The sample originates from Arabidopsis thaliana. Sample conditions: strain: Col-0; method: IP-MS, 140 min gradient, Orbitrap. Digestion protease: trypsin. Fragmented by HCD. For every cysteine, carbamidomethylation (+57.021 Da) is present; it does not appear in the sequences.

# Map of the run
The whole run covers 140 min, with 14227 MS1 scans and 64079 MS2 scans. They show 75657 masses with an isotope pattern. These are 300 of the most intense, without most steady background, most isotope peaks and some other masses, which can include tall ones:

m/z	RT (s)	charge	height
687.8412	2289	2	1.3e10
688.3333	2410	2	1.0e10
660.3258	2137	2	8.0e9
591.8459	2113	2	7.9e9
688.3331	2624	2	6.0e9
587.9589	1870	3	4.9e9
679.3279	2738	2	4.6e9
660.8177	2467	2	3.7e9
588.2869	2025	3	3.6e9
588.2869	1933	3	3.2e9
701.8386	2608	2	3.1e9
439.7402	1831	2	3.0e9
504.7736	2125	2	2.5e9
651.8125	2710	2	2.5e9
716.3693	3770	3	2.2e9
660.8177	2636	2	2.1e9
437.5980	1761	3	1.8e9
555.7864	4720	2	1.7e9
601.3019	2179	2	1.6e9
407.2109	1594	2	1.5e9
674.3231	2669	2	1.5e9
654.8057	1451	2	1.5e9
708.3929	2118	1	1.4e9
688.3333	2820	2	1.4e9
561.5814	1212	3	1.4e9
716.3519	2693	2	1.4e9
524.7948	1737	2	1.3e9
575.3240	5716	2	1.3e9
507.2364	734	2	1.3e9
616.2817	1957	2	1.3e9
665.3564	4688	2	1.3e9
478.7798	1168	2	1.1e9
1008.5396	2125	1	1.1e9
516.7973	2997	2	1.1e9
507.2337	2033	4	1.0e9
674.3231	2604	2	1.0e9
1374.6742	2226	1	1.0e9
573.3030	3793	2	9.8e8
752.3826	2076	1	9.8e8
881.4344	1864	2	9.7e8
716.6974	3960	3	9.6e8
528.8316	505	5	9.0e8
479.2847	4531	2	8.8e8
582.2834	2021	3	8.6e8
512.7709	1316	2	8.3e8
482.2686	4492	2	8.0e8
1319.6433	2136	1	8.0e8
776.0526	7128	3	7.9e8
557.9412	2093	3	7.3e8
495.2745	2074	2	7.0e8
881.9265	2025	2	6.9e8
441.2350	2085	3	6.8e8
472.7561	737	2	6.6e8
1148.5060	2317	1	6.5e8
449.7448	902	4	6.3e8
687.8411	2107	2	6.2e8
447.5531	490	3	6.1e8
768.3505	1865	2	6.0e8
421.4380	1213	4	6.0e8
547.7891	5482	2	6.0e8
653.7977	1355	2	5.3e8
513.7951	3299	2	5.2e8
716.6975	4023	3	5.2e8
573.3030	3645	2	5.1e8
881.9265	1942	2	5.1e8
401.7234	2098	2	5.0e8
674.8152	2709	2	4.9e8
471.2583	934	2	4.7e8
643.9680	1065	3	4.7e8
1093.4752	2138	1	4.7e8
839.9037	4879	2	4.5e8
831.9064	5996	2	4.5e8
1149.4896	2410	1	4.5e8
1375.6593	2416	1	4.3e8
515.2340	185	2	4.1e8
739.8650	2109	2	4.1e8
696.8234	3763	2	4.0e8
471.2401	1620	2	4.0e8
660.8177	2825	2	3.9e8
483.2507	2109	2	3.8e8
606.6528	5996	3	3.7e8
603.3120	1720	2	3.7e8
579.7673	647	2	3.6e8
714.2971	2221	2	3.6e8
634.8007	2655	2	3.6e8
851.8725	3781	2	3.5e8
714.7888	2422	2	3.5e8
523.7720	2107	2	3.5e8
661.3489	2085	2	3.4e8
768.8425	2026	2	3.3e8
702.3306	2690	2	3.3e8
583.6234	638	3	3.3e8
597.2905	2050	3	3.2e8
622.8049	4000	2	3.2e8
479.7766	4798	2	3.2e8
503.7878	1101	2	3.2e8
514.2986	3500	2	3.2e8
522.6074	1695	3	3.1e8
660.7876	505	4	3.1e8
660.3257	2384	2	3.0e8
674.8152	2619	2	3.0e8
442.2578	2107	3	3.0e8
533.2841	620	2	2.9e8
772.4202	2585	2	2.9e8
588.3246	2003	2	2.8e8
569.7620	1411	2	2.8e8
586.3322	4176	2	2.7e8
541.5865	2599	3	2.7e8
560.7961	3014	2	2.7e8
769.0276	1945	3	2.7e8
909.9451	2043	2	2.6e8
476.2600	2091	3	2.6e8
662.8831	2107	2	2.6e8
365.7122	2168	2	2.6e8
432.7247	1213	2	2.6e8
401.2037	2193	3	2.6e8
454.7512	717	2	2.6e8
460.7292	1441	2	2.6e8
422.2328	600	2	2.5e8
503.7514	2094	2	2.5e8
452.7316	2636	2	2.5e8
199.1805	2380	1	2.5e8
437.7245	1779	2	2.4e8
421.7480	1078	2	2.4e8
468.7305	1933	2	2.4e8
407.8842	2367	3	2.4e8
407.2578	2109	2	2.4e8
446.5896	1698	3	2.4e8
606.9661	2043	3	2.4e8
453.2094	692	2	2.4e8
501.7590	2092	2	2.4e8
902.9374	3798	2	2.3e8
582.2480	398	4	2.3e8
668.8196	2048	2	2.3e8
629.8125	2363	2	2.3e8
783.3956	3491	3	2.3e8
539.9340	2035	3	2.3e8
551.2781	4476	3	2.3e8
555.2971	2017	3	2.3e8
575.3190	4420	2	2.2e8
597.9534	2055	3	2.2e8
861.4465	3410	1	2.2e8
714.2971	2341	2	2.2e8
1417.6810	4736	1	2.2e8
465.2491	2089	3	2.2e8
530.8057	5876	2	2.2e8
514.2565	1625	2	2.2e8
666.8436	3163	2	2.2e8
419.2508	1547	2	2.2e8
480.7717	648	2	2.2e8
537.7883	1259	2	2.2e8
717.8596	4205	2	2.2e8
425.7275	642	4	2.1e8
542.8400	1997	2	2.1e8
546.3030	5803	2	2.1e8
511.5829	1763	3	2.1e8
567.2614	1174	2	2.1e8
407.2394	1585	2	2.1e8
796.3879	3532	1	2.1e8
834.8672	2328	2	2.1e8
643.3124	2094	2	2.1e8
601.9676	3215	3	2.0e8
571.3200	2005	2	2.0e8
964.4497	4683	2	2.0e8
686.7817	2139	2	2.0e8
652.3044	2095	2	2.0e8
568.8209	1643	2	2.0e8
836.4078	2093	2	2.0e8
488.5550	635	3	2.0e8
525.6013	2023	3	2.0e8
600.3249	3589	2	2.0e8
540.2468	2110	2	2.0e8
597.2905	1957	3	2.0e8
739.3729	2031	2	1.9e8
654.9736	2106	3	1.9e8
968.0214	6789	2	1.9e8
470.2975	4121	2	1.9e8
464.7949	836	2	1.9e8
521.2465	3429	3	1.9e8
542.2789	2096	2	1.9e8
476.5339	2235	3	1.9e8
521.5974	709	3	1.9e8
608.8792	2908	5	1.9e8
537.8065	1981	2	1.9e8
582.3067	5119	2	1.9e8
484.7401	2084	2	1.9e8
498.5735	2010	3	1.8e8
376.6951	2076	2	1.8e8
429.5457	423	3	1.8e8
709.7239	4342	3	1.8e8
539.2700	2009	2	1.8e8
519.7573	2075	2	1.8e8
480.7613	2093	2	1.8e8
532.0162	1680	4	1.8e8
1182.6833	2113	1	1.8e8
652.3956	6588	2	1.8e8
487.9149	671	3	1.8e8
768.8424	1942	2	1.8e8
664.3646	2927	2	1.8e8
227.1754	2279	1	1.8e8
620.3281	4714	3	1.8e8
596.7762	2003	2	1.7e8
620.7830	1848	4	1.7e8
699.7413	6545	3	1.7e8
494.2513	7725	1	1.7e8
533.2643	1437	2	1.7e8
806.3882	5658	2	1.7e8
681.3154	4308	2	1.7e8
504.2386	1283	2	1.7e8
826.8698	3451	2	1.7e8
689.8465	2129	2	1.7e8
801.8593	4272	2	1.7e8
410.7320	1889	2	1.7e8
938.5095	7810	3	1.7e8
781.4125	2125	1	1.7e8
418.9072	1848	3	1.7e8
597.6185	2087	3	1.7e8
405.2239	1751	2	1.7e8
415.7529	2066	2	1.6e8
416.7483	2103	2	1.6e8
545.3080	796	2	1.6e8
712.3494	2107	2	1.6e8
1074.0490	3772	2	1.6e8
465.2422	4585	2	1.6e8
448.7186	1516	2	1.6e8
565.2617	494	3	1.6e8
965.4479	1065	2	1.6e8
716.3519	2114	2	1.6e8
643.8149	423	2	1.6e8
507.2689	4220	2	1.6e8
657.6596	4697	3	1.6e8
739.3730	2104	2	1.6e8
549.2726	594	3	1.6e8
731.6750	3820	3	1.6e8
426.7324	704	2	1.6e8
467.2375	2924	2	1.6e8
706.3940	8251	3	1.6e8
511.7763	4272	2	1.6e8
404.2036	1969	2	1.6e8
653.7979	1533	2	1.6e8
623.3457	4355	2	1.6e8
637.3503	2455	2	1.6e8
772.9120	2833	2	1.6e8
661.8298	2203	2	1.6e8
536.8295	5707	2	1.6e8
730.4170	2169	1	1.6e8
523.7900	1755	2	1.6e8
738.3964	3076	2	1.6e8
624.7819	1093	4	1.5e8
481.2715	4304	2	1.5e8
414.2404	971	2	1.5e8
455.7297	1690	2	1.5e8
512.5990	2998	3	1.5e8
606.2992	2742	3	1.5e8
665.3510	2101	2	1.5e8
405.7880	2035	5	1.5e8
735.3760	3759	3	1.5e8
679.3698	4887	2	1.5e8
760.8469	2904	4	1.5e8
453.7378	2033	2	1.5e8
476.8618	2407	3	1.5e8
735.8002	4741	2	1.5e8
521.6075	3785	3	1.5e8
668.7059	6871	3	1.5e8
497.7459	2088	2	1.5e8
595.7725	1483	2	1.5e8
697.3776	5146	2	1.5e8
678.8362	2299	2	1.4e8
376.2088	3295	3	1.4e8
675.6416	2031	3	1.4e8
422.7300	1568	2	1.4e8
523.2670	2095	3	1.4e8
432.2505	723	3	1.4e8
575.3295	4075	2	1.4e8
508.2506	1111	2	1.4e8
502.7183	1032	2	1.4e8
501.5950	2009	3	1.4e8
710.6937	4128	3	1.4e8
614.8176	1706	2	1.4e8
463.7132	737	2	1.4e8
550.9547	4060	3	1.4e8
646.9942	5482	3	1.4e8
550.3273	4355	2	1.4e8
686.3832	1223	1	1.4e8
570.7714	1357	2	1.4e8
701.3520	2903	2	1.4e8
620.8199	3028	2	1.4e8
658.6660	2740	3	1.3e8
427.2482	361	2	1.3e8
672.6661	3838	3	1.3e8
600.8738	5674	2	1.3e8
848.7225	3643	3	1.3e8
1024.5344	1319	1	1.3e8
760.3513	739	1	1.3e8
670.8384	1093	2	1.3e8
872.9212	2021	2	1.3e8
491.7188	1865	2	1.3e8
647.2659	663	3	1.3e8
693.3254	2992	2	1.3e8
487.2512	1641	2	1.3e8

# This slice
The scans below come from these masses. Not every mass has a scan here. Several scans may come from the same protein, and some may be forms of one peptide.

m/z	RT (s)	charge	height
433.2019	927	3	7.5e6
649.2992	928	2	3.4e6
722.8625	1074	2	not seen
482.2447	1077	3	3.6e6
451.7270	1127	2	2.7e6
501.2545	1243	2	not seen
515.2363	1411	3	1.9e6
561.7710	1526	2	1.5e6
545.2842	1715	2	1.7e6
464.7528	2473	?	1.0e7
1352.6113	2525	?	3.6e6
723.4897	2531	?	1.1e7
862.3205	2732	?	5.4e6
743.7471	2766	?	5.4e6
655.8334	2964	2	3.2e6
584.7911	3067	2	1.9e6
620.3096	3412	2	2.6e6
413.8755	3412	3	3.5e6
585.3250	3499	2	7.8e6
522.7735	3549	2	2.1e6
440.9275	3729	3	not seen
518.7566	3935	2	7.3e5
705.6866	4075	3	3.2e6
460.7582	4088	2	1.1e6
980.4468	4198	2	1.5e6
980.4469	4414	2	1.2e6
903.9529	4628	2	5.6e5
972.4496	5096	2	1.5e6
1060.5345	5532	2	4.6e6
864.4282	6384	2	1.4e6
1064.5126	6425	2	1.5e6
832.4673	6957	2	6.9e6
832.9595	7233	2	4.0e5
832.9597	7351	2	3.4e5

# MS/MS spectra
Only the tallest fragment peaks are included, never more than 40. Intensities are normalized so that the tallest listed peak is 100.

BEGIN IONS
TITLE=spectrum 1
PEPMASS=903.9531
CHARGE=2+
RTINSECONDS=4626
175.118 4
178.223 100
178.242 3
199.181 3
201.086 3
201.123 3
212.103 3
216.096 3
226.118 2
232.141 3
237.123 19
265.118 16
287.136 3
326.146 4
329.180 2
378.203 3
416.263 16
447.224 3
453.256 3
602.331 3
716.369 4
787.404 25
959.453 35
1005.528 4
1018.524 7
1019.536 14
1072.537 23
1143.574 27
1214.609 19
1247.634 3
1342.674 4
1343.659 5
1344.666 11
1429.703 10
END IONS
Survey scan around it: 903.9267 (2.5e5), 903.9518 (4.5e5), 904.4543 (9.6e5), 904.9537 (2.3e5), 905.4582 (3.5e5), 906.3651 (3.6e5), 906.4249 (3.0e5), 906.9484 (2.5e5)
Hits:
  TYLSQAALGDANADAIGR	99%
Source protein: Ribulose bisphosphate carboxylase/oxygenase activase, chloroplastic (RCA, P10896)
Ion assignments: {"175.12": "y(1)", "201.12": "internal-LS", "216.10": "internal-SQ", "232.14": "y(2)", "237.12": "a(2)", "265.12": "b(2)", "287.14": "internal-SQA", "329.18": "internal-LSQ", "378.20": "b(3)", "416.26": "y(4)", "447.22": "b(4)-H2O", "602.33": "y(6)", "716.37": "y(7)", "787.40": "y(8)", "959.45": "y(10)", "1072.54": "y(11)", "1143.57": "y(12)", "1214.61": "y(13)", "1342.67": "y(14)", "1429.70": "y(15)"}

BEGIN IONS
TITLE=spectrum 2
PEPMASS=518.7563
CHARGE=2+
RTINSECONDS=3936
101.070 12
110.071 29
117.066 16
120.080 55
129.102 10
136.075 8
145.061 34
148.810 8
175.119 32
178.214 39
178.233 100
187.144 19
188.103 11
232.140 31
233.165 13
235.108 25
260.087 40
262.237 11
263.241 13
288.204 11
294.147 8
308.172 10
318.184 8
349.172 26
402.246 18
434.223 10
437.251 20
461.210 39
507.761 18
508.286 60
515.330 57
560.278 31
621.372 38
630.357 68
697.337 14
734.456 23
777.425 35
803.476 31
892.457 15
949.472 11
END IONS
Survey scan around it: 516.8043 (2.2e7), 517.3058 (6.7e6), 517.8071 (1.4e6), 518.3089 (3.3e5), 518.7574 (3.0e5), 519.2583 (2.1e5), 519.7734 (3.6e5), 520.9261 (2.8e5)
Hits:
  SGDFDLNIR	99%
Source protein: hypothetical protein (AT9943_LOCUS9995, A0A7G2EKT6)
Ion assignments: {"117.07": "a(2)", "120.08": "F immonium", "145.06": "b(2)", "175.12": "y(1)", "260.09": "b(3)", "288.20": "y(2)", "402.25": "y(3)", "515.33": "y(4)", "630.36": "y(5)", "777.43": "y(6)", "892.46": "y(7)", "949.47": "y(8)"}

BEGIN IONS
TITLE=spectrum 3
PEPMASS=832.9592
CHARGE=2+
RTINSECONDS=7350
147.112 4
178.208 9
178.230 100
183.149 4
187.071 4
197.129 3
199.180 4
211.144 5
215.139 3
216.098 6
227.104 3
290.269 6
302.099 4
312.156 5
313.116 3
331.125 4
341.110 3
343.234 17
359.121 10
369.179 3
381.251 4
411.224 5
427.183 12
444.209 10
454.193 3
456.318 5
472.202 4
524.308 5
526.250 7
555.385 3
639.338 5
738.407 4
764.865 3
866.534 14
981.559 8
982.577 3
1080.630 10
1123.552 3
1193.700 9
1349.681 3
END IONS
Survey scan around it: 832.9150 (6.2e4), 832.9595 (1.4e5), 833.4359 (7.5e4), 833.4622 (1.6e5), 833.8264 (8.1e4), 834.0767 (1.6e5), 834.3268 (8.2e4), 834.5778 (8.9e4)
Hits:
  GN[+0.9840]GEILVDPVDVLPVK	95%
Source protein: Nucleolar complex-associated protein 3 (NOC3, F4IDJ0)
Ion assignments: {"147.11": "y(1)", "302.10": "internal-N[+0.9840]GE", "312.16": "internal-VDP", "331.13": "a(4)", "341.11": "b(4)-H2O", "343.23": "y(3)", "359.12": "b(4)", "411.22": "internal-VDPV", "427.18": "internal-DPVD", "444.21": "a(5)", "454.19": "b(5)-H2O", "456.32": "y(4)", "472.20": "b(5)", "524.31": "internal-PVDVL", "555.39": "y(5)", "866.53": "y(8)", "981.56": "y(9)", "1080.63": "y(10)", "1193.70": "y(11)"}

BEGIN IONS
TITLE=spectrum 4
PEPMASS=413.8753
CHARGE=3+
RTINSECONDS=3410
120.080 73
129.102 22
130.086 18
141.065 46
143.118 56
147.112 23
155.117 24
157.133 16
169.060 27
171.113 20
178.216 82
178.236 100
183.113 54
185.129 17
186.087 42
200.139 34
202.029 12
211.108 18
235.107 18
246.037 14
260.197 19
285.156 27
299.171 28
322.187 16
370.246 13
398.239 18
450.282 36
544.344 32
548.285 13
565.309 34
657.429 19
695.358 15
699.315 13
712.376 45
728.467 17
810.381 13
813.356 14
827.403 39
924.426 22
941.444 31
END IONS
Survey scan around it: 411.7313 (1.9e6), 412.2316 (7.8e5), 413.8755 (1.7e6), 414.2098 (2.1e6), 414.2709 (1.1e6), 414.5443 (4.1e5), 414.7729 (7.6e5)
Hits:
  ANLNDFDRFK	99%
Source protein: Large ribosomal subunit protein eL14y (RPL14B, Q9T043)
Ion assignments: {"120.08": "F immonium", "129.10": "y(1)-H2O", "130.09": "y(1)-NH3", "147.11": "y(1)", "169.06": "b(2)-NH3", "186.09": "b(2)", "299.17": "b(3)", "450.28": "y(3)", "548.29": "y(4)-NH3", "565.31": "y(4)", "712.38": "y(5)", "810.38": "y(6)-NH3", "827.40": "y(6)", "924.43": "y(7)-NH3", "941.44": "y(7)"}

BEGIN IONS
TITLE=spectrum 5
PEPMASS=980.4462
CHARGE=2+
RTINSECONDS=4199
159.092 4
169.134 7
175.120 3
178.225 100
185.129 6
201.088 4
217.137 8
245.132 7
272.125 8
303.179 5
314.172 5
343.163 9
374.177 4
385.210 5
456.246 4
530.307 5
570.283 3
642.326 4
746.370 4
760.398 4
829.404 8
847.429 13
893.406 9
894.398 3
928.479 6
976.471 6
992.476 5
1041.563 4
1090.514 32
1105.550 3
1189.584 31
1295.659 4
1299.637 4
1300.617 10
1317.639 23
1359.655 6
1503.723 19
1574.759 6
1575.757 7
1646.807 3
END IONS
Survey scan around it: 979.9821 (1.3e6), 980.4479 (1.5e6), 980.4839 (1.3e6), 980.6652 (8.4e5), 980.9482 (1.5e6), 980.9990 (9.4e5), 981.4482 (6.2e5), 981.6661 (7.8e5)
Hits:
  LMEYGNM[+15.9949]LVM[+15.9949]EQENVK	90%
Source protein: Ribulose bisphosphate carboxylase/oxygenase activase, chloroplastic (RCA, P10896)
Ion assignments: {"217.14": "a(2)", "245.13": "b(2)", "374.18": "b(3)", "746.37": "y(6)", "829.40": "y(7)-CH4SO", "893.41": "y(7)", "928.48": "y(8)-CH4SO", "992.48": "y(8)", "1041.56": "y(9)-CH4SO", "1105.55": "y(9)", "1359.66": "y(12)-CH4SO"}

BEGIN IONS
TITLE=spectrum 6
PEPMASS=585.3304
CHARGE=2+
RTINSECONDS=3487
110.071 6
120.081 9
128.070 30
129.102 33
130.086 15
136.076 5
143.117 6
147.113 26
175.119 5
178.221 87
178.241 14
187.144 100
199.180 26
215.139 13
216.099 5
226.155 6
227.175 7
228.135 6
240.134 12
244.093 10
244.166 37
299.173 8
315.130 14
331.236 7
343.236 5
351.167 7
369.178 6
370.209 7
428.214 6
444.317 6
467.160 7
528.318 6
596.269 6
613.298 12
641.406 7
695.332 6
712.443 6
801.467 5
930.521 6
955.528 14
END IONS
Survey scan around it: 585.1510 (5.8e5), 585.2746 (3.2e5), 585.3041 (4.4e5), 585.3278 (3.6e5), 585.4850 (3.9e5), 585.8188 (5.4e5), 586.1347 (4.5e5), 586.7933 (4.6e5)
Hits:
  TINEALNAVPK	99%
Source protein: Probable pectinesterase/pectinesterase inhibitor 58 (PME58, Q9FJ21)
Ion assignments: {"129.10": "y(1)-H2O", "130.09": "y(1)-NH3", "147.11": "y(1)", "187.14": "a(2)", "215.14": "b(2)", "226.16": "y(2)-H2O", "244.17": "y(2)", "299.17": "internal-ALN", "315.13": "internal-NEA", "343.24": "y(3)", "370.21": "internal-ALNA", "428.21": "internal-INEA", "528.32": "y(5)", "641.41": "y(6)", "712.44": "y(7)", "955.53": "y(9)"}

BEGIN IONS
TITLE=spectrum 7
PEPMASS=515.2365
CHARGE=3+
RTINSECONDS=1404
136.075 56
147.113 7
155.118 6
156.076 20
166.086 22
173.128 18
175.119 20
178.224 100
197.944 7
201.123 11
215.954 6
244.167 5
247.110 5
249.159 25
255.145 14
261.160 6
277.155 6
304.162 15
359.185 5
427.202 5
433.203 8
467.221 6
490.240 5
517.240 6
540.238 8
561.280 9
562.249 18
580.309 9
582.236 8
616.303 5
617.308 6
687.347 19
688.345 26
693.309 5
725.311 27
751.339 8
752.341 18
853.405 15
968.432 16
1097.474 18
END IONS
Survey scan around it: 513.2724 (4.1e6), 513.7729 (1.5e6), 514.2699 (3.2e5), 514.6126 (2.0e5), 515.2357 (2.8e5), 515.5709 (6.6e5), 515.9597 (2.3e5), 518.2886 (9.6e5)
Hits:
  VM[+15.9949]TVEDKYEEER	99%
Source protein: Nucleolar complex-associated protein 3 (NOC3, F4IDJ0)
Ion assignments: {"136.08": "Y immonium", "175.12": "y(1)", "247.11": "b(2)", "304.16": "y(2)", "427.20": "y(6)^2", "433.20": "y(3)", "540.24": "y(8)-H2O^2", "562.25": "y(4)", "725.31": "y(5)", "853.41": "y(6)", "968.43": "y(7)", "1097.47": "y(8)"}

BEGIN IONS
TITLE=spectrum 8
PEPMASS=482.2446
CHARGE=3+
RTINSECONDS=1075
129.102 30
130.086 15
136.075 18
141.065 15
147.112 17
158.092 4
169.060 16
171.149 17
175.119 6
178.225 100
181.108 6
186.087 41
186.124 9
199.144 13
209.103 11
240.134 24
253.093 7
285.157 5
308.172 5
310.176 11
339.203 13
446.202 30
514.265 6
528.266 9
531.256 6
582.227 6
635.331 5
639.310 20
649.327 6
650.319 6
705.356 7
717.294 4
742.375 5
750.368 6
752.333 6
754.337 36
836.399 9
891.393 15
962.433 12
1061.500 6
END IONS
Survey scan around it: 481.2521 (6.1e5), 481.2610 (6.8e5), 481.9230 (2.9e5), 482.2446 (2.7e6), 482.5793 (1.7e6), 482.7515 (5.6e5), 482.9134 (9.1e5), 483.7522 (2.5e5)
Hits:
  ANVVVAHDGSGQYK	99%
Source protein: Probable pectinesterase/pectinesterase inhibitor 58 (PME58, Q9FJ21)
Ion assignments: {"129.10": "y(1)-H2O", "130.09": "y(1)-NH3", "136.08": "Y immonium", "147.11": "y(1)", "158.09": "a(2)", "169.06": "b(2)-NH3", "171.15": "internal-VV-CO", "181.11": "internal-AH-CO", "186.09": "b(2)", "199.14": "internal-VV", "209.10": "internal-AH", "253.09": "internal-HD", "285.16": "b(3)", "308.17": "internal-VAH", "310.18": "y(2)", "446.20": "y(8)^2", "531.26": "y(10)^2", "639.31": "y(6)", "754.34": "y(7)", "891.39": "y(8)", "962.43": "y(9)", "1061.50": "y(10)"}

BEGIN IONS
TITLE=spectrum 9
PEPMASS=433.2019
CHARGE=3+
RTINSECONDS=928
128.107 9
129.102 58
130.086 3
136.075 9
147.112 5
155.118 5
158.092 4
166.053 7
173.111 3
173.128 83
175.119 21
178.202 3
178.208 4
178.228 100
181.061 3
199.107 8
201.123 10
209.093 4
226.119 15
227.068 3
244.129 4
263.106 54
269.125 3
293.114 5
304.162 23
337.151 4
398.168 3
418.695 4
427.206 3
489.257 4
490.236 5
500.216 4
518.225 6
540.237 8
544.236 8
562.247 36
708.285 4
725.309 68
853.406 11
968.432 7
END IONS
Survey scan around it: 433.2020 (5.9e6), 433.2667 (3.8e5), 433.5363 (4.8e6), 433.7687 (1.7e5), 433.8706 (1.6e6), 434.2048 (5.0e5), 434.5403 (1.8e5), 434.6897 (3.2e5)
Relative to scan 7, this peptide measures about 246.10 Da lighter. Shared peaks include that scan's y(1), y(2), y(4), y(5), y(6), y(6)^2 and y(7).
Hits:
  TVEDKYEEER	99%
Source protein: Nucleolar complex-associated protein 3 (NOC3, F4IDJ0)
Ion assignments: {"136.08": "Y immonium", "158.09": "y(1)-NH3", "173.13": "a(2)", "175.12": "y(1)", "201.12": "b(2)", "244.13": "internal-DK", "293.11": "internal-YE", "304.16": "y(2)", "418.70": "y(6)-NH3^2", "427.21": "y(6)^2", "540.24": "y(8)-H2O^2", "544.24": "y(4)-H2O", "562.25": "y(4)", "708.29": "y(5)-NH3", "725.31": "y(5)", "853.41": "y(6)", "968.43": "y(7)"}

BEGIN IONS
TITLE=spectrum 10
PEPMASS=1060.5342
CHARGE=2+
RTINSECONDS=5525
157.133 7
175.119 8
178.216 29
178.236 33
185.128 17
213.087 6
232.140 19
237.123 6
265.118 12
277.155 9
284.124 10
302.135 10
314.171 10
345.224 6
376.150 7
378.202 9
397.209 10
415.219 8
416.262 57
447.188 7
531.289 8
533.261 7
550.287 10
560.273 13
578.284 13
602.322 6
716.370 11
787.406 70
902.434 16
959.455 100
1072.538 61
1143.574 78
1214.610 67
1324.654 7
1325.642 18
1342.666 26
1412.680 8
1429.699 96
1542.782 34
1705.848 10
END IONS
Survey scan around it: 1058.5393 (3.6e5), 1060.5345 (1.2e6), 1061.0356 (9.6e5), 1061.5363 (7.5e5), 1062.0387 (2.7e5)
Against scan 1, the neutral mass is about 313.16 Da heavier. The peaks in common include scan 1's y(7), y(8), y(10), y(11), y(12), y(13), y(14) and y(15). Shifted by that mass: that scan's b(2) to 578.28 (b(5) here).
Hits:
  LAETYLSQAALGDANADAIGR	99%
Source protein: Ribulose bisphosphate carboxylase/oxygenase activase, chloroplastic (RCA, P10896)
Ion assignments: {"157.13": "a(2)", "175.12": "y(1)", "185.13": "b(2)", "232.14": "y(2)", "237.12": "internal-TY-CO", "265.12": "internal-TY", "277.16": "internal-YL", "284.12": "internal-AET-H2O", "302.14": "internal-AET", "314.17": "b(3)", "345.22": "y(3)", "378.20": "internal-TYL", "397.21": "b(4)-H2O", "415.22": "b(4)", "416.26": "y(4)", "531.29": "y(5)", "550.29": "a(5)", "560.27": "b(5)-H2O", "578.28": "b(5)", "602.32": "y(6)", "716.37": "y(7)", "787.41": "y(8)", "902.43": "y(9)", "959.46": "y(10)", "1072.54": "y(11)", "1143.57": "y(12)", "1214.61": "y(13)", "1324.65": "y(14)-H2O", "1325.64": "y(14)-NH3", "1342.67": "y(14)", "1412.68": "y(15)-NH3", "1429.70": "y(15)", "1542.78": "y(16)", "1705.85": "y(17)"}

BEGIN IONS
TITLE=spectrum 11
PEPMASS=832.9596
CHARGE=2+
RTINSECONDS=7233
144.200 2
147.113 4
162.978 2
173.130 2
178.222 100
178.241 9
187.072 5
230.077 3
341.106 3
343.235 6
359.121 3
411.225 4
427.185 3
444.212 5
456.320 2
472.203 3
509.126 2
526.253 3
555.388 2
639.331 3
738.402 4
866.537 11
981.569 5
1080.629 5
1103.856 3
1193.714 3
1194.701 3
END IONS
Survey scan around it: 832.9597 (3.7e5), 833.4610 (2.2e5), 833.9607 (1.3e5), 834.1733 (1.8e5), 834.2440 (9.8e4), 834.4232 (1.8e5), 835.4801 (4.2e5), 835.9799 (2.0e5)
The same precursor as scan 3, but 2 min earlier. Shared peaks include scan 3's y(1), y(3), y(4), y(5), y(8), y(9), y(10) and y(11).
Hits:
  GN[+0.9840]GEILVDPVDVLPVK	95%
Source protein: Nucleolar complex-associated protein 3 (NOC3, F4IDJ0)
Ion assignments: {"147.11": "y(1)", "230.08": "b(3)", "341.11": "b(4)-H2O", "343.24": "y(3)", "359.12": "b(4)", "411.23": "internal-VDPV", "427.19": "internal-DPVD", "444.21": "a(5)", "456.32": "y(4)", "472.20": "b(5)", "555.39": "y(5)", "866.54": "y(8)", "981.57": "y(9)", "1080.63": "y(10)", "1193.71": "y(11)"}

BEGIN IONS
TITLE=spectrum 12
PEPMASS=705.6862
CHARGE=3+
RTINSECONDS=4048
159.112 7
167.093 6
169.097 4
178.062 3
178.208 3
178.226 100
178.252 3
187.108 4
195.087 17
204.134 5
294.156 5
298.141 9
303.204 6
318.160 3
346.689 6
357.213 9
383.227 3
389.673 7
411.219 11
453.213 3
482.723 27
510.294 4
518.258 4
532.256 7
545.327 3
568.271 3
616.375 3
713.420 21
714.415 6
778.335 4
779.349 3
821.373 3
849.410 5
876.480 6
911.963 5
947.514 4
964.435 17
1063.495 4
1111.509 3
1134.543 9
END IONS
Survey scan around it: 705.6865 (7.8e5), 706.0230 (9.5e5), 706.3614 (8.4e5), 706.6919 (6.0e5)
Hits: not identified

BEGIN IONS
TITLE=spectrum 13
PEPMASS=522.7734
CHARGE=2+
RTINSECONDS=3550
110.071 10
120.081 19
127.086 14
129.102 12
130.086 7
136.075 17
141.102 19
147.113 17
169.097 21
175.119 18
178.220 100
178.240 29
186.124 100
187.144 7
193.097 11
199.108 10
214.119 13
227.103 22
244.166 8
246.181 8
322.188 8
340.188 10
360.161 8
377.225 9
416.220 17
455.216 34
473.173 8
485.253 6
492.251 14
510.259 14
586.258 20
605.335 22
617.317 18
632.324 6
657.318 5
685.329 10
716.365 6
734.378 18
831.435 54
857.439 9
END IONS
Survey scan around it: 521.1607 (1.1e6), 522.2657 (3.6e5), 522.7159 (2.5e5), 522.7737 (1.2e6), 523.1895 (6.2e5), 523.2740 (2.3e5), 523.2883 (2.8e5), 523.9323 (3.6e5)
Hits:
  NVPEIDMVK	99%
Source protein: Nucleolar complex-associated protein 3 (NOC3, F4IDJ0)
Ion assignments: {"129.10": "y(1)-H2O", "130.09": "y(1)-NH3", "147.11": "y(1)", "186.12": "a(2)", "214.12": "b(2)", "246.18": "y(2)", "340.19": "internal-PEI", "360.16": "internal-IDM", "377.23": "y(3)", "416.22": "y(7)^2", "455.22": "internal-PEID", "492.25": "y(4)", "586.26": "internal-PEIDM", "605.34": "y(5)", "685.33": "internal-PEIDMV", "716.37": "y(6)-H2O", "734.38": "y(6)", "831.44": "y(7)"}

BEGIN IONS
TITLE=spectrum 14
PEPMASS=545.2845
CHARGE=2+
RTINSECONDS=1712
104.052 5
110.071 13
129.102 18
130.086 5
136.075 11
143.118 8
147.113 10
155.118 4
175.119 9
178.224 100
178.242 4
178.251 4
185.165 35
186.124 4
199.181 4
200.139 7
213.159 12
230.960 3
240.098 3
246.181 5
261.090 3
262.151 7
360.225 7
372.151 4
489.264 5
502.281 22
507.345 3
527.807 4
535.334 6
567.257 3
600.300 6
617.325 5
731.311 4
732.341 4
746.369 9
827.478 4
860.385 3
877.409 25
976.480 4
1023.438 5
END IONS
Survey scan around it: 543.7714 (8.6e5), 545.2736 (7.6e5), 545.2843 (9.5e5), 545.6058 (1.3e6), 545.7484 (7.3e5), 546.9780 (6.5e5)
Hits:
  LVMEQENVK	99%
Source protein: Ribulose bisphosphate carboxylase/oxygenase activase, chloroplastic (RCA, P10896)
Ion assignments: {"104.05": "M immonium", "129.10": "y(1)-H2O", "130.09": "y(1)-NH3", "147.11": "y(1)", "185.17": "a(2)", "213.16": "b(2)", "246.18": "y(2)", "360.23": "y(3)", "372.15": "internal-QEN", "489.26": "y(4)", "600.30": "y(5)-NH3", "617.33": "y(5)", "746.37": "y(6)", "860.39": "y(7)-NH3", "877.41": "y(7)", "976.48": "y(8)"}

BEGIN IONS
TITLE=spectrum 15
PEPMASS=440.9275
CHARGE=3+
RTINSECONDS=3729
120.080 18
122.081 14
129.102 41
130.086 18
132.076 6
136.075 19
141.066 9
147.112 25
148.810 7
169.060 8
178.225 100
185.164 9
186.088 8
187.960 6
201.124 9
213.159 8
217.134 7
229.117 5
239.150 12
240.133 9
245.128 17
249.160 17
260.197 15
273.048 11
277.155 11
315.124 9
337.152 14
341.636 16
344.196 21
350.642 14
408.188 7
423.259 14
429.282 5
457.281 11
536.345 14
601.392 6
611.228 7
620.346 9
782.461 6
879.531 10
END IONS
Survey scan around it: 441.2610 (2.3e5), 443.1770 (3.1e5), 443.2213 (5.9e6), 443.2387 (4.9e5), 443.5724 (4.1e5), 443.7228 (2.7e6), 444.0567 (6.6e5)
Hits:
  ANQKPFVIYIK	98%
Source protein: Probable pectinesterase/pectinesterase inhibitor 58 (PME58, Q9FJ21)
Ion assignments: {"120.08": "F immonium", "129.10": "y(1)-H2O", "130.09": "y(1)-NH3", "136.08": "Y immonium", "147.11": "y(1)", "169.06": "b(2)-NH3", "186.09": "b(2)", "260.20": "y(2)", "344.20": "internal-PFV", "423.26": "y(3)", "457.28": "internal-PFVI", "536.35": "y(4)", "620.35": "internal-PFVIY", "879.53": "y(7)"}

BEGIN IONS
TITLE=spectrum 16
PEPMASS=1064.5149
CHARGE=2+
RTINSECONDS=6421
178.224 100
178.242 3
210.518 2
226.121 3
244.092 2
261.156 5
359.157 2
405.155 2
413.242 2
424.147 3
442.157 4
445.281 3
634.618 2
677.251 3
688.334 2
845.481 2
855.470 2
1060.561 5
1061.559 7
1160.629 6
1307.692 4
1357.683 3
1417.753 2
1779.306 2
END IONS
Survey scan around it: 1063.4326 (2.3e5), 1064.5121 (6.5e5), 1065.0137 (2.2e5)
Hits:
  ENTDYAQFVSQIDTAAINK	90%
Source protein: Nucleolar complex-associated protein 3 (NOC3, F4IDJ0)
Ion assignments: {"244.09": "b(2)", "261.16": "y(2)", "442.16": "b(4)-H2O", "445.28": "y(4)", "677.25": "b(6)-NH3", "845.48": "y(8)", "1060.56": "y(10)", "1061.56": "y(10) M+1", "1417.75": "y(13)-NH3"}

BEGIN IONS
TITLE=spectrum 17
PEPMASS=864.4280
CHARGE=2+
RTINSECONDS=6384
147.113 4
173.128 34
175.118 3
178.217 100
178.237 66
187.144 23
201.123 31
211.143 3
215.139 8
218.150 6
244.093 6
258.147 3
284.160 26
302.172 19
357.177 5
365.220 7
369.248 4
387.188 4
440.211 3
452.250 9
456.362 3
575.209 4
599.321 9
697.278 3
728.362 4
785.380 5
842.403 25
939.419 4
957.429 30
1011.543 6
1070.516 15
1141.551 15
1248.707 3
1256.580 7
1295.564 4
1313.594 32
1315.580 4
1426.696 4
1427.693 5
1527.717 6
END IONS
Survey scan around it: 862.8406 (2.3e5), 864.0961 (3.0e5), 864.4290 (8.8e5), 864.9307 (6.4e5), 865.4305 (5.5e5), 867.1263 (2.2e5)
Hits:
  TVTIGDAIDGGEFSFAK	99%
Source protein: Tetratricopeptide repeat (TPR)-like superfamily protein (AN1_LOCUS497, A0A654E862)
Ion assignments: {"147.11": "y(1)", "173.13": "a(2)", "187.14": "internal-TI-CO", "201.12": "b(2)", "215.14": "internal-TI", "218.15": "y(2)", "244.09": "internal-GDA", "284.16": "b(3)-H2O", "302.17": "b(3)", "357.18": "internal-IGDA", "365.22": "y(3)", "387.19": "internal-TIGD", "452.25": "y(4)", "599.32": "y(5)", "728.36": "y(6)", "785.38": "y(7)", "842.40": "y(8)", "939.42": "y(9)-H2O", "957.43": "y(9)", "1070.52": "y(10)", "1141.55": "y(11)", "1256.58": "y(12)", "1313.59": "y(13)", "1426.70": "y(14)", "1427.69": "y(14) M+1", "1527.72": "y(15)"}

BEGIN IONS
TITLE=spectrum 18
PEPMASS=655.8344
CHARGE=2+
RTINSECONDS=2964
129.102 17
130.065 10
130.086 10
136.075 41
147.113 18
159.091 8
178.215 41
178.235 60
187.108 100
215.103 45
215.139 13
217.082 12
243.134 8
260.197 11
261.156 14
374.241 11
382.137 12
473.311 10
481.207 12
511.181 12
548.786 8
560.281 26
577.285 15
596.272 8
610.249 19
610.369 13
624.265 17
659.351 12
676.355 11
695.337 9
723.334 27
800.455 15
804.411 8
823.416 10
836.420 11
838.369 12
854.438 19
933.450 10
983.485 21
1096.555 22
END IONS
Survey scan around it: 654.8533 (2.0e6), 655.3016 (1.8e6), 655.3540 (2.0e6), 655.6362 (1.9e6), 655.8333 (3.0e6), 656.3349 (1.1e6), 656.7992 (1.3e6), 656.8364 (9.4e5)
Hits:
  DVLEDEHVLNK	99%
Source protein: Nucleolar complex-associated protein 3 (NOC3, F4IDJ0)
Ion assignments: {"129.10": "y(1)-H2O", "130.09": "y(1)-NH3", "147.11": "y(1)", "187.11": "a(2)", "215.10": "b(2)", "215.14": "internal-LE-CO", "243.13": "internal-LE", "261.16": "y(2)", "374.24": "y(3)", "382.14": "internal-DEH", "473.31": "y(4)", "481.21": "internal-DEHV", "511.18": "internal-EDEH", "548.79": "y(9)^2", "610.37": "y(5)", "836.42": "y(7)-H2O", "838.37": "b(7)", "854.44": "y(7)", "983.49": "y(8)", "1096.56": "y(9)"}
Looks chimeric with: TDYEQVSDDIK [z=2] - b(2) 217.08, y(2) 260.20, y(5) 577.29, y(6) 676.36, y(7) 804.41, y(8) 933.45

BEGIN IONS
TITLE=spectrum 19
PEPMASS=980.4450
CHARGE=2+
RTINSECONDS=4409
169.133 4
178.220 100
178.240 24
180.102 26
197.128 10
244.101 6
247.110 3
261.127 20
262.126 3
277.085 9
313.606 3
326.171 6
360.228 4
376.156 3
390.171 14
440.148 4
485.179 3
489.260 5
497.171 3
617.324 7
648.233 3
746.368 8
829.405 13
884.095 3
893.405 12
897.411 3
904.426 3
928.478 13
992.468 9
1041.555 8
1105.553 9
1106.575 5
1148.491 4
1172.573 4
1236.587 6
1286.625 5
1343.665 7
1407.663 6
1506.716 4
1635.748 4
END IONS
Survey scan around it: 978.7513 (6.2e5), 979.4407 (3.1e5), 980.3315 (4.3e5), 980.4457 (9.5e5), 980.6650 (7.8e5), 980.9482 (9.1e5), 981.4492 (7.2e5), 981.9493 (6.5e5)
Same precursor as scan 5, but 4 min later. A modification may sit on another residue here, which would move the fragments between the two sites. Shared peaks include that scan's y(6), y(7), y(8) and y(9).
Hits:
  LM[+15.9949]EYGNMLVM[+15.9949]EQENVK	99%
Source protein: Ribulose bisphosphate carboxylase/oxygenase activase, chloroplastic (RCA, P10896)
Ion assignments: {"197.13": "b(2)-CH4SO", "261.13": "b(2)", "326.17": "b(3)-CH4SO", "360.23": "y(3)", "376.16": "internal-VM[+15.9949]E", "390.17": "b(3)", "440.15": "internal-M[+15.9949]EY", "489.26": "y(4)", "497.17": "internal-M[+15.9949]EYG", "617.32": "y(5)", "746.37": "y(6)", "829.41": "y(7)-CH4SO", "893.41": "y(7)", "904.43": "b(8)-CH4SO", "928.48": "y(8)-CH4SO", "992.47": "y(8)", "1041.56": "y(9)-CH4SO", "1105.55": "y(9)", "1236.59": "y(10)", "1343.67": "y(12)-CH4SO", "1407.66": "y(12)", "1506.72": "y(13)-CH4SO"}

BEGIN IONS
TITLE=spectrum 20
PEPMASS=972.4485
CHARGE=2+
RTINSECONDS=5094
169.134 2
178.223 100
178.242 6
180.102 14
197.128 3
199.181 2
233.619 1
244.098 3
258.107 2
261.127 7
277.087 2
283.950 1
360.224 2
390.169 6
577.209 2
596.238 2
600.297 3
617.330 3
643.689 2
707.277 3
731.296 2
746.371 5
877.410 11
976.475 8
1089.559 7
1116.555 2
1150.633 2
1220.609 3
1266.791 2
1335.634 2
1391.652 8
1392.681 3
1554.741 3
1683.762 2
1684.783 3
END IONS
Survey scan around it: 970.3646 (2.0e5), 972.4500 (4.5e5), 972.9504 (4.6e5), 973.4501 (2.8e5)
Compared with scan 19, the neutral mass is about 15.99 Da lighter. Recurring here: that scan's b(2), b(3), y(3), y(5) and y(6). Moved by the same mass: scan 19's y(7) to 877.41, y(8) to 976.48, y(9) to 1089.56, y(10) to 1220.61, y(12) to 1391.65.
Hits:
  LM[+15.9949]EYGNMLVMEQENVK	99%
Source protein: Ribulose bisphosphate carboxylase/oxygenase activase, chloroplastic (RCA, P10896)
Ion assignments: {"197.13": "b(2)-CH4SO", "261.13": "b(2)", "360.22": "y(3)", "390.17": "b(3)", "600.30": "y(5)-NH3", "617.33": "y(5)", "707.28": "b(6)-NH3", "746.37": "y(6)", "877.41": "y(7)", "976.48": "y(8)", "1089.56": "y(9)", "1220.61": "y(10)", "1391.65": "y(12)", "1554.74": "y(13)", "1683.76": "y(14)"}

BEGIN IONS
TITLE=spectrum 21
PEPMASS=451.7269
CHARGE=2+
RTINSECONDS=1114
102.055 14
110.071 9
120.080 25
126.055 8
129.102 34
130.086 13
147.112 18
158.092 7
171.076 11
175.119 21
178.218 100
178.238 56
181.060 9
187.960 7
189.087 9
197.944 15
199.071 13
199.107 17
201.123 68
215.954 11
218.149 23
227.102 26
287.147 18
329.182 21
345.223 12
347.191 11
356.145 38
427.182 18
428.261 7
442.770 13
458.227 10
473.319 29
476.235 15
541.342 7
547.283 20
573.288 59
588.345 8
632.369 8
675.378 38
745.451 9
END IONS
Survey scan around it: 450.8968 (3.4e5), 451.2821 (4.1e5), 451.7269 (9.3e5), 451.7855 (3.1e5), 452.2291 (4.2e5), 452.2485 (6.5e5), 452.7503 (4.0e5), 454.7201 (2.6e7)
Hits:
  ESLPEEAK	99%
Source protein: Nucleolar complex-associated protein 3 (NOC3, F4IDJ0)
Ion assignments: {"102.06": "a(1)", "129.10": "y(1)-H2O", "130.09": "y(1)-NH3", "147.11": "y(1)", "189.09": "a(2)", "199.07": "b(2)-H2O", "201.12": "y(2)-NH3", "218.15": "y(2)", "287.15": "y(5)^2", "329.18": "y(3)-H2O", "347.19": "y(3)", "356.15": "internal-PEE", "427.18": "internal-PEEA", "458.23": "y(4)-H2O", "476.24": "y(4)", "573.29": "y(5)"}
Looks chimeric with: RLTGIVSR [z=2] - y(1) 175.12, b(4) 428.26, b(5) 541.34, y(6) 632.37, y(7) 745.45

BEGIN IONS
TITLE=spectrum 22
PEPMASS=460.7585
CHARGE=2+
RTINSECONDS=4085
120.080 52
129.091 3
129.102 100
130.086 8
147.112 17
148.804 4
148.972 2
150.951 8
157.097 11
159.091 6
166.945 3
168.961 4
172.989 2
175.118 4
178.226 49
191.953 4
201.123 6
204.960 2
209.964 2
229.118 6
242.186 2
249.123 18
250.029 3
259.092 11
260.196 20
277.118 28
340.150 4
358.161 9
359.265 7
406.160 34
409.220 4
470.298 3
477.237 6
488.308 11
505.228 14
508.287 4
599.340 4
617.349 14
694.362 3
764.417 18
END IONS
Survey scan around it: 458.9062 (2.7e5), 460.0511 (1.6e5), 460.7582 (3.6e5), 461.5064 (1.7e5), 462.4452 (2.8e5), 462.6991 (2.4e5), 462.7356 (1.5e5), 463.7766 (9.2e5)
Hits:
  GVFEEVIK	99%
Source protein: Tetratricopeptide repeat (TPR)-like superfamily protein (AN1_LOCUS497, A0A654E862)
Ion assignments: {"120.08": "F immonium", "129.10": "a(2)", "130.09": "y(1)-NH3", "147.11": "y(1)", "157.10": "b(2)", "201.12": "internal-EV-CO", "229.12": "internal-EV", "242.19": "y(2)-H2O", "249.12": "internal-FE-CO", "259.09": "internal-EE", "260.20": "y(2)", "277.12": "internal-FE", "340.15": "internal-EEV-H2O", "358.16": "internal-EEV", "359.27": "y(3)", "406.16": "internal-FEE", "470.30": "y(4)-H2O", "488.31": "y(4)", "505.23": "internal-VFEE", "599.34": "y(5)-H2O", "617.35": "y(5)", "764.42": "y(6)"}

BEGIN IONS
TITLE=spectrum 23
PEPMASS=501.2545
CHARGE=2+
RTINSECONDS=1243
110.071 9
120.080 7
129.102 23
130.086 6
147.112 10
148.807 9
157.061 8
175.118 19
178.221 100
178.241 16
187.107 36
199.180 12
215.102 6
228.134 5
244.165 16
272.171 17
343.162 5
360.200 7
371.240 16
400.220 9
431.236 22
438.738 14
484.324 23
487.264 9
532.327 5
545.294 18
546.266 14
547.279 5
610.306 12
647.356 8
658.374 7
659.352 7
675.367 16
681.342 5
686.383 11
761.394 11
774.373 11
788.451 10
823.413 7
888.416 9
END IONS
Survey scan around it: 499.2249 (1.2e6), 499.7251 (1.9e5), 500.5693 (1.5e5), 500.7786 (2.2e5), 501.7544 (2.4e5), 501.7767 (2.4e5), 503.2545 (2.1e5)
Hits:
  INDLDAGAGR	99%
Source protein: Ribulose bisphosphate carboxylase/oxygenase activase, chloroplastic (RCA, P10896)
Ion assignments: {"175.12": "y(1)", "228.13": "b(2)", "343.16": "b(3)", "360.20": "y(4)", "431.24": "y(5)", "546.27": "y(6)", "659.35": "y(7)", "774.37": "y(8)", "888.42": "y(9)"}

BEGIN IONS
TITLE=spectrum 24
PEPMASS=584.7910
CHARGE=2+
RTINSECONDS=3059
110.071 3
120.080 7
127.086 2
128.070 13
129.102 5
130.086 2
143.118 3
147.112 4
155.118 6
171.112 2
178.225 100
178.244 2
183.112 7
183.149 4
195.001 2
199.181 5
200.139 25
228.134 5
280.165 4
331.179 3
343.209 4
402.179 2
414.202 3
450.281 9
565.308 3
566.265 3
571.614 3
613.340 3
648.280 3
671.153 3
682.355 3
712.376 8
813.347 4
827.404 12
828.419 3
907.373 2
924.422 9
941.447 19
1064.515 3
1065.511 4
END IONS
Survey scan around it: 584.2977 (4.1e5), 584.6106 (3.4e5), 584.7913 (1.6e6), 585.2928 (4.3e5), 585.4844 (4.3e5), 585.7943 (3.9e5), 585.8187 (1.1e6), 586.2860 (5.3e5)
Relative to scan 4, the neutral mass is about 71.04 Da lighter. The peaks in common include scan 4's y(1), y(3), y(4), y(5), y(6) and y(7). Shifted by that mass: scan 4's b(3) to 228.13 (b(2) here).
Hits:
  NLNDFDRFK	99%
Source protein: Large ribosomal subunit protein eL14y (RPL14B, Q9T043)
Ion assignments: {"120.08": "F immonium", "129.10": "y(1)-H2O", "130.09": "y(1)-NH3", "147.11": "y(1)", "200.14": "a(2)", "228.13": "b(2)", "414.20": "y(6)^2", "450.28": "y(3)", "565.31": "y(4)", "712.38": "y(5)", "827.40": "y(6)", "924.42": "y(7)-NH3", "941.45": "y(7)"}

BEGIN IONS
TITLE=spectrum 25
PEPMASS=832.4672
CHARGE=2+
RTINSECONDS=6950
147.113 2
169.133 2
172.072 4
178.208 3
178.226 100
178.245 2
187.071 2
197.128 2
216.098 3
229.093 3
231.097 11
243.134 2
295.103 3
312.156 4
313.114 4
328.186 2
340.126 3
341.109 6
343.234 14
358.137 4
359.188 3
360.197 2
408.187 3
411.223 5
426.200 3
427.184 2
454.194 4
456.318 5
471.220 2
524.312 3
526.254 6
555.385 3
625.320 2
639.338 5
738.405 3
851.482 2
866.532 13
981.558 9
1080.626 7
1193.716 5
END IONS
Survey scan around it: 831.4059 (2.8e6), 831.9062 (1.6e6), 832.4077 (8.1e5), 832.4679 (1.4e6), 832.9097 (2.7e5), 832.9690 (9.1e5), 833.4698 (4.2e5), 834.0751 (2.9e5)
Compared with scan 3, this peptide measures about 0.98 Da lighter. The peaks in common include that scan's y(1), y(3), y(4), y(5), y(8), y(9), y(10) and y(11). Shifted by that mass: scan 3's b(4) to 358.14, b(5) to 471.22.
Hits:
  GNGEILVDPVDVLPVK	99%
Source protein: Nucleolar complex-associated protein 3 (NOC3, F4IDJ0)
Ion assignments: {"147.11": "y(1)", "172.07": "b(2)", "229.09": "b(3)", "312.16": "internal-VDP", "328.19": "internal-LVD", "340.13": "b(4)-H2O", "341.11": "b(4)-NH3", "343.23": "y(3)", "358.14": "b(4)", "411.22": "internal-VDPV", "427.18": "internal-DPVD", "454.19": "b(5)-NH3", "456.32": "y(4)", "471.22": "b(5)", "524.31": "internal-PVDVL", "555.39": "y(5)", "866.53": "y(8)", "981.56": "y(9)", "1080.63": "y(10)", "1193.72": "y(11)"}

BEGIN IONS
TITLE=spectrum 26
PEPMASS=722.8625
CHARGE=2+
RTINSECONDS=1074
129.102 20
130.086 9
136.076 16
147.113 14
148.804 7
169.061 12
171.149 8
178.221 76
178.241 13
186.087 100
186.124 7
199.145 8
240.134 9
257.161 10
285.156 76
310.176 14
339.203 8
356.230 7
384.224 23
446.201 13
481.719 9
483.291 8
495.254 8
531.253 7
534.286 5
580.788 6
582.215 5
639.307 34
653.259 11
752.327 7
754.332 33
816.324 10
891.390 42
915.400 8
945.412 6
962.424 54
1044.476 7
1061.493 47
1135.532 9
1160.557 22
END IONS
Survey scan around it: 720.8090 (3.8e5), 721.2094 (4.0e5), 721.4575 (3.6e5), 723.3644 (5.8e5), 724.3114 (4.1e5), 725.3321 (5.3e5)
The same neutral mass as scan 8, at another charge and at about the same time. Shared peaks include scan 8's y(2), y(6), y(7), y(8), y(8)^2, y(9), y(10) and y(10)^2.
Hits:
  ANVVVAHDGSGQYK	99%
Source protein: Probable pectinesterase/pectinesterase inhibitor 58 (PME58, Q9FJ21)
Ion assignments: {"129.10": "y(1)-H2O", "130.09": "y(1)-NH3", "136.08": "Y immonium", "147.11": "y(1)", "169.06": "b(2)-NH3", "171.15": "internal-VV-CO", "186.09": "b(2)", "199.15": "internal-VV", "257.16": "a(3)", "285.16": "b(3)", "310.18": "y(2)", "356.23": "a(4)", "384.22": "b(4)", "446.20": "y(8)^2", "481.72": "y(9)^2", "483.29": "b(5)", "495.25": "y(4)", "531.25": "y(10)^2", "580.79": "y(11)^2", "639.31": "y(6)", "754.33": "y(7)", "891.39": "y(8)", "945.41": "y(9)-NH3", "962.42": "y(9)", "1044.48": "y(10)-NH3", "1061.49": "y(10)", "1135.53": "b(12)", "1160.56": "y(11)"}

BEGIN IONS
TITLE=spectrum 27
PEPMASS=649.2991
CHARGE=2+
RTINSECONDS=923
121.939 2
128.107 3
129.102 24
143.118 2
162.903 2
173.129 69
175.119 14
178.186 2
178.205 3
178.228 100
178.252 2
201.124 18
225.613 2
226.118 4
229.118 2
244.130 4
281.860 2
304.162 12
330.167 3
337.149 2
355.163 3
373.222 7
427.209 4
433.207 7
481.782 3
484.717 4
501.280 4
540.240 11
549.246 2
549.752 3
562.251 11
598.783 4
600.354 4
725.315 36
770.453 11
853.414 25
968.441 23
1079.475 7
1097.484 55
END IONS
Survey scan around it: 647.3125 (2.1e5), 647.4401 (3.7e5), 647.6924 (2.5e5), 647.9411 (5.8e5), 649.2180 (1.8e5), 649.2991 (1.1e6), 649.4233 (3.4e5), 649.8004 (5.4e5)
Same neutral mass as scan 9, at another charge and at about the same time. Recurring here: scan 9's b(2), y(1), y(2), y(4), y(5), y(6), y(6)^2 and y(7).
Hits:
  TVEDKYEEER	99%
Source protein: Nucleolar complex-associated protein 3 (NOC3, F4IDJ0)
Ion assignments: {"173.13": "a(2)", "175.12": "y(1)", "201.12": "b(2)", "229.12": "internal-VE", "244.13": "internal-DK", "304.16": "y(2)", "330.17": "b(3)", "427.21": "y(6)^2", "433.21": "y(3)", "484.72": "y(7)^2", "540.24": "y(8)-H2O^2", "549.25": "y(8)^2", "549.75": "y(8)^2 M+1", "562.25": "y(4)", "598.78": "y(9)^2", "725.32": "y(5)", "853.41": "y(6)", "968.44": "y(7)", "1079.48": "y(8)-H2O", "1097.48": "y(8)"}

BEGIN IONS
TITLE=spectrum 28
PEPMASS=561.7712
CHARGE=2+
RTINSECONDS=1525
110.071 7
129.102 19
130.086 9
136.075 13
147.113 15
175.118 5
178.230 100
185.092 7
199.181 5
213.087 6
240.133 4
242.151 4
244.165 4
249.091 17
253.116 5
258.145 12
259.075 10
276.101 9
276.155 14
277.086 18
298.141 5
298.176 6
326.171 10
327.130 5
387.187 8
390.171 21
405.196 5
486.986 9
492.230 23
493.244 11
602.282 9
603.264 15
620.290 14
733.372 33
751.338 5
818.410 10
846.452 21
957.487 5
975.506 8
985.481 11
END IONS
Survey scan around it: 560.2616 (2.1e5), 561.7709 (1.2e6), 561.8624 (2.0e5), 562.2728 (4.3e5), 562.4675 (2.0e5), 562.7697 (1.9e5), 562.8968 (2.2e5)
Hits:
  M[+15.9949]ELLQSEEK	99%
Source protein: Nucleolar complex-associated protein 3 (NOC3, F4IDJ0)
Ion assignments: {"129.10": "y(1)-H2O", "130.09": "y(1)-NH3", "147.11": "y(1)", "213.09": "b(2)-CH4SO", "242.15": "internal-LQ", "249.09": "a(2)", "258.15": "y(2)-H2O", "259.08": "b(2)-H2O", "276.16": "y(2)", "277.09": "b(2)", "326.17": "b(3)-CH4SO", "387.19": "y(3)-H2O", "390.17": "b(3)", "405.20": "y(3)", "492.23": "y(4)", "602.28": "y(5)-H2O", "603.26": "y(5)-NH3", "620.29": "y(5)", "733.37": "y(6)", "846.45": "y(7)", "957.49": "y(8)-H2O", "975.51": "y(8)"}

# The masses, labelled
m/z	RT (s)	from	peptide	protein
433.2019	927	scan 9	TVEDKYEEER	NOC3
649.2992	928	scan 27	TVEDKYEEER	NOC3
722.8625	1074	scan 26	ANVVVAHDGSGQYK	PME58
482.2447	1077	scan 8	ANVVVAHDGSGQYK	PME58
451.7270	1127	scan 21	ESLPEEAK	NOC3
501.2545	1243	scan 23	INDLDAGAGR	RCA
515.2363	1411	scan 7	VM[+15.9949]TVEDKYEEER	NOC3
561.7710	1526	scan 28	M[+15.9949]ELLQSEEK	NOC3
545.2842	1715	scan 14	LVMEQENVK	RCA
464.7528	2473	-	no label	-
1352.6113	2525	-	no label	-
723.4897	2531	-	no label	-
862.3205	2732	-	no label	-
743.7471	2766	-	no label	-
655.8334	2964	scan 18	DVLEDEHVLNK	NOC3
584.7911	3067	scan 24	NLNDFDRFK	RPL14B
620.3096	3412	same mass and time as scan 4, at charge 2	ANLNDFDRFK	RPL14B
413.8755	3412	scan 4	ANLNDFDRFK	RPL14B
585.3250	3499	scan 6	TINEALNAVPK	PME58
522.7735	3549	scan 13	NVPEIDMVK	NOC3
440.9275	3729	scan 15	ANQKPFVIYIK	PME58
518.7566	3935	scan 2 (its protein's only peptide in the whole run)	SGDFDLNIR	hypothetical protein (A0A7G2EKT6) (rests on one peptide)
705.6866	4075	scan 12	no label	-
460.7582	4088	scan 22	GVFEEVIK	Tetratricopeptide repeat (TPR)-like superfamily protein (A0A654E862)
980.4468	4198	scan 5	LMEYGNM[+15.9949]LVM[+15.9949]EQENVK	RCA
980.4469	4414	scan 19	LM[+15.9949]EYGNMLVM[+15.9949]EQENVK	RCA
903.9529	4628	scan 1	TYLSQAALGDANADAIGR	RCA
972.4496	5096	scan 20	LM[+15.9949]EYGNMLVMEQENVK	RCA
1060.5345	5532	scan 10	LAETYLSQAALGDANADAIGR	RCA
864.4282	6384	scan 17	TVTIGDAIDGGEFSFAK	Tetratricopeptide repeat (TPR)-like superfamily protein (A0A654E862)
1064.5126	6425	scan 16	ENTDYAQFVSQIDTAAINK	NOC3
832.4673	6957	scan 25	GNGEILVDPVDVLPVK	NOC3
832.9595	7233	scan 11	GN[+0.9840]GEILVDPVDVLPVK	NOC3
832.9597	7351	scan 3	GN[+0.9840]GEILVDPVDVLPVK	NOC3

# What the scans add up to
- Scans 1, 5, 10, 14, 19, 20 and 23: 5 peptides of Ribulose bisphosphate carboxylase/oxygenase activase, chloroplastic (RCA, P10896). These scans cover residues 227-236, 393-408 and 412-432 of its 474 residues.
- Scans 3, 7, 9, 11, 13, 16, 18, 21, 25, 27 and 28: 8 peptides of Nucleolar complex-associated protein 3 (NOC3, F4IDJ0). These scans cover residues 37-55, 61-72, 83-98, 126-136, 760-776 and 799-807 of its 830 residues.
- Scans 4 and 24: 2 peptides of Large ribosomal subunit protein eL14y (RPL14B, Q9T043). These scans cover residues 100-109 of its 134 residues.
- Scans 6, 8, 15 and 26: 3 peptides of Probable pectinesterase/pectinesterase inhibitor 58 (PME58, Q9FJ21). These scans cover residues 258-293 of its 571 residues.
- Scans 17 and 22: 2 peptides of Tetratricopeptide repeat (TPR)-like superfamily protein (AN1_LOCUS497, A0A654E862). These scans cover residues 34-50 and 62-69 of its 315 residues.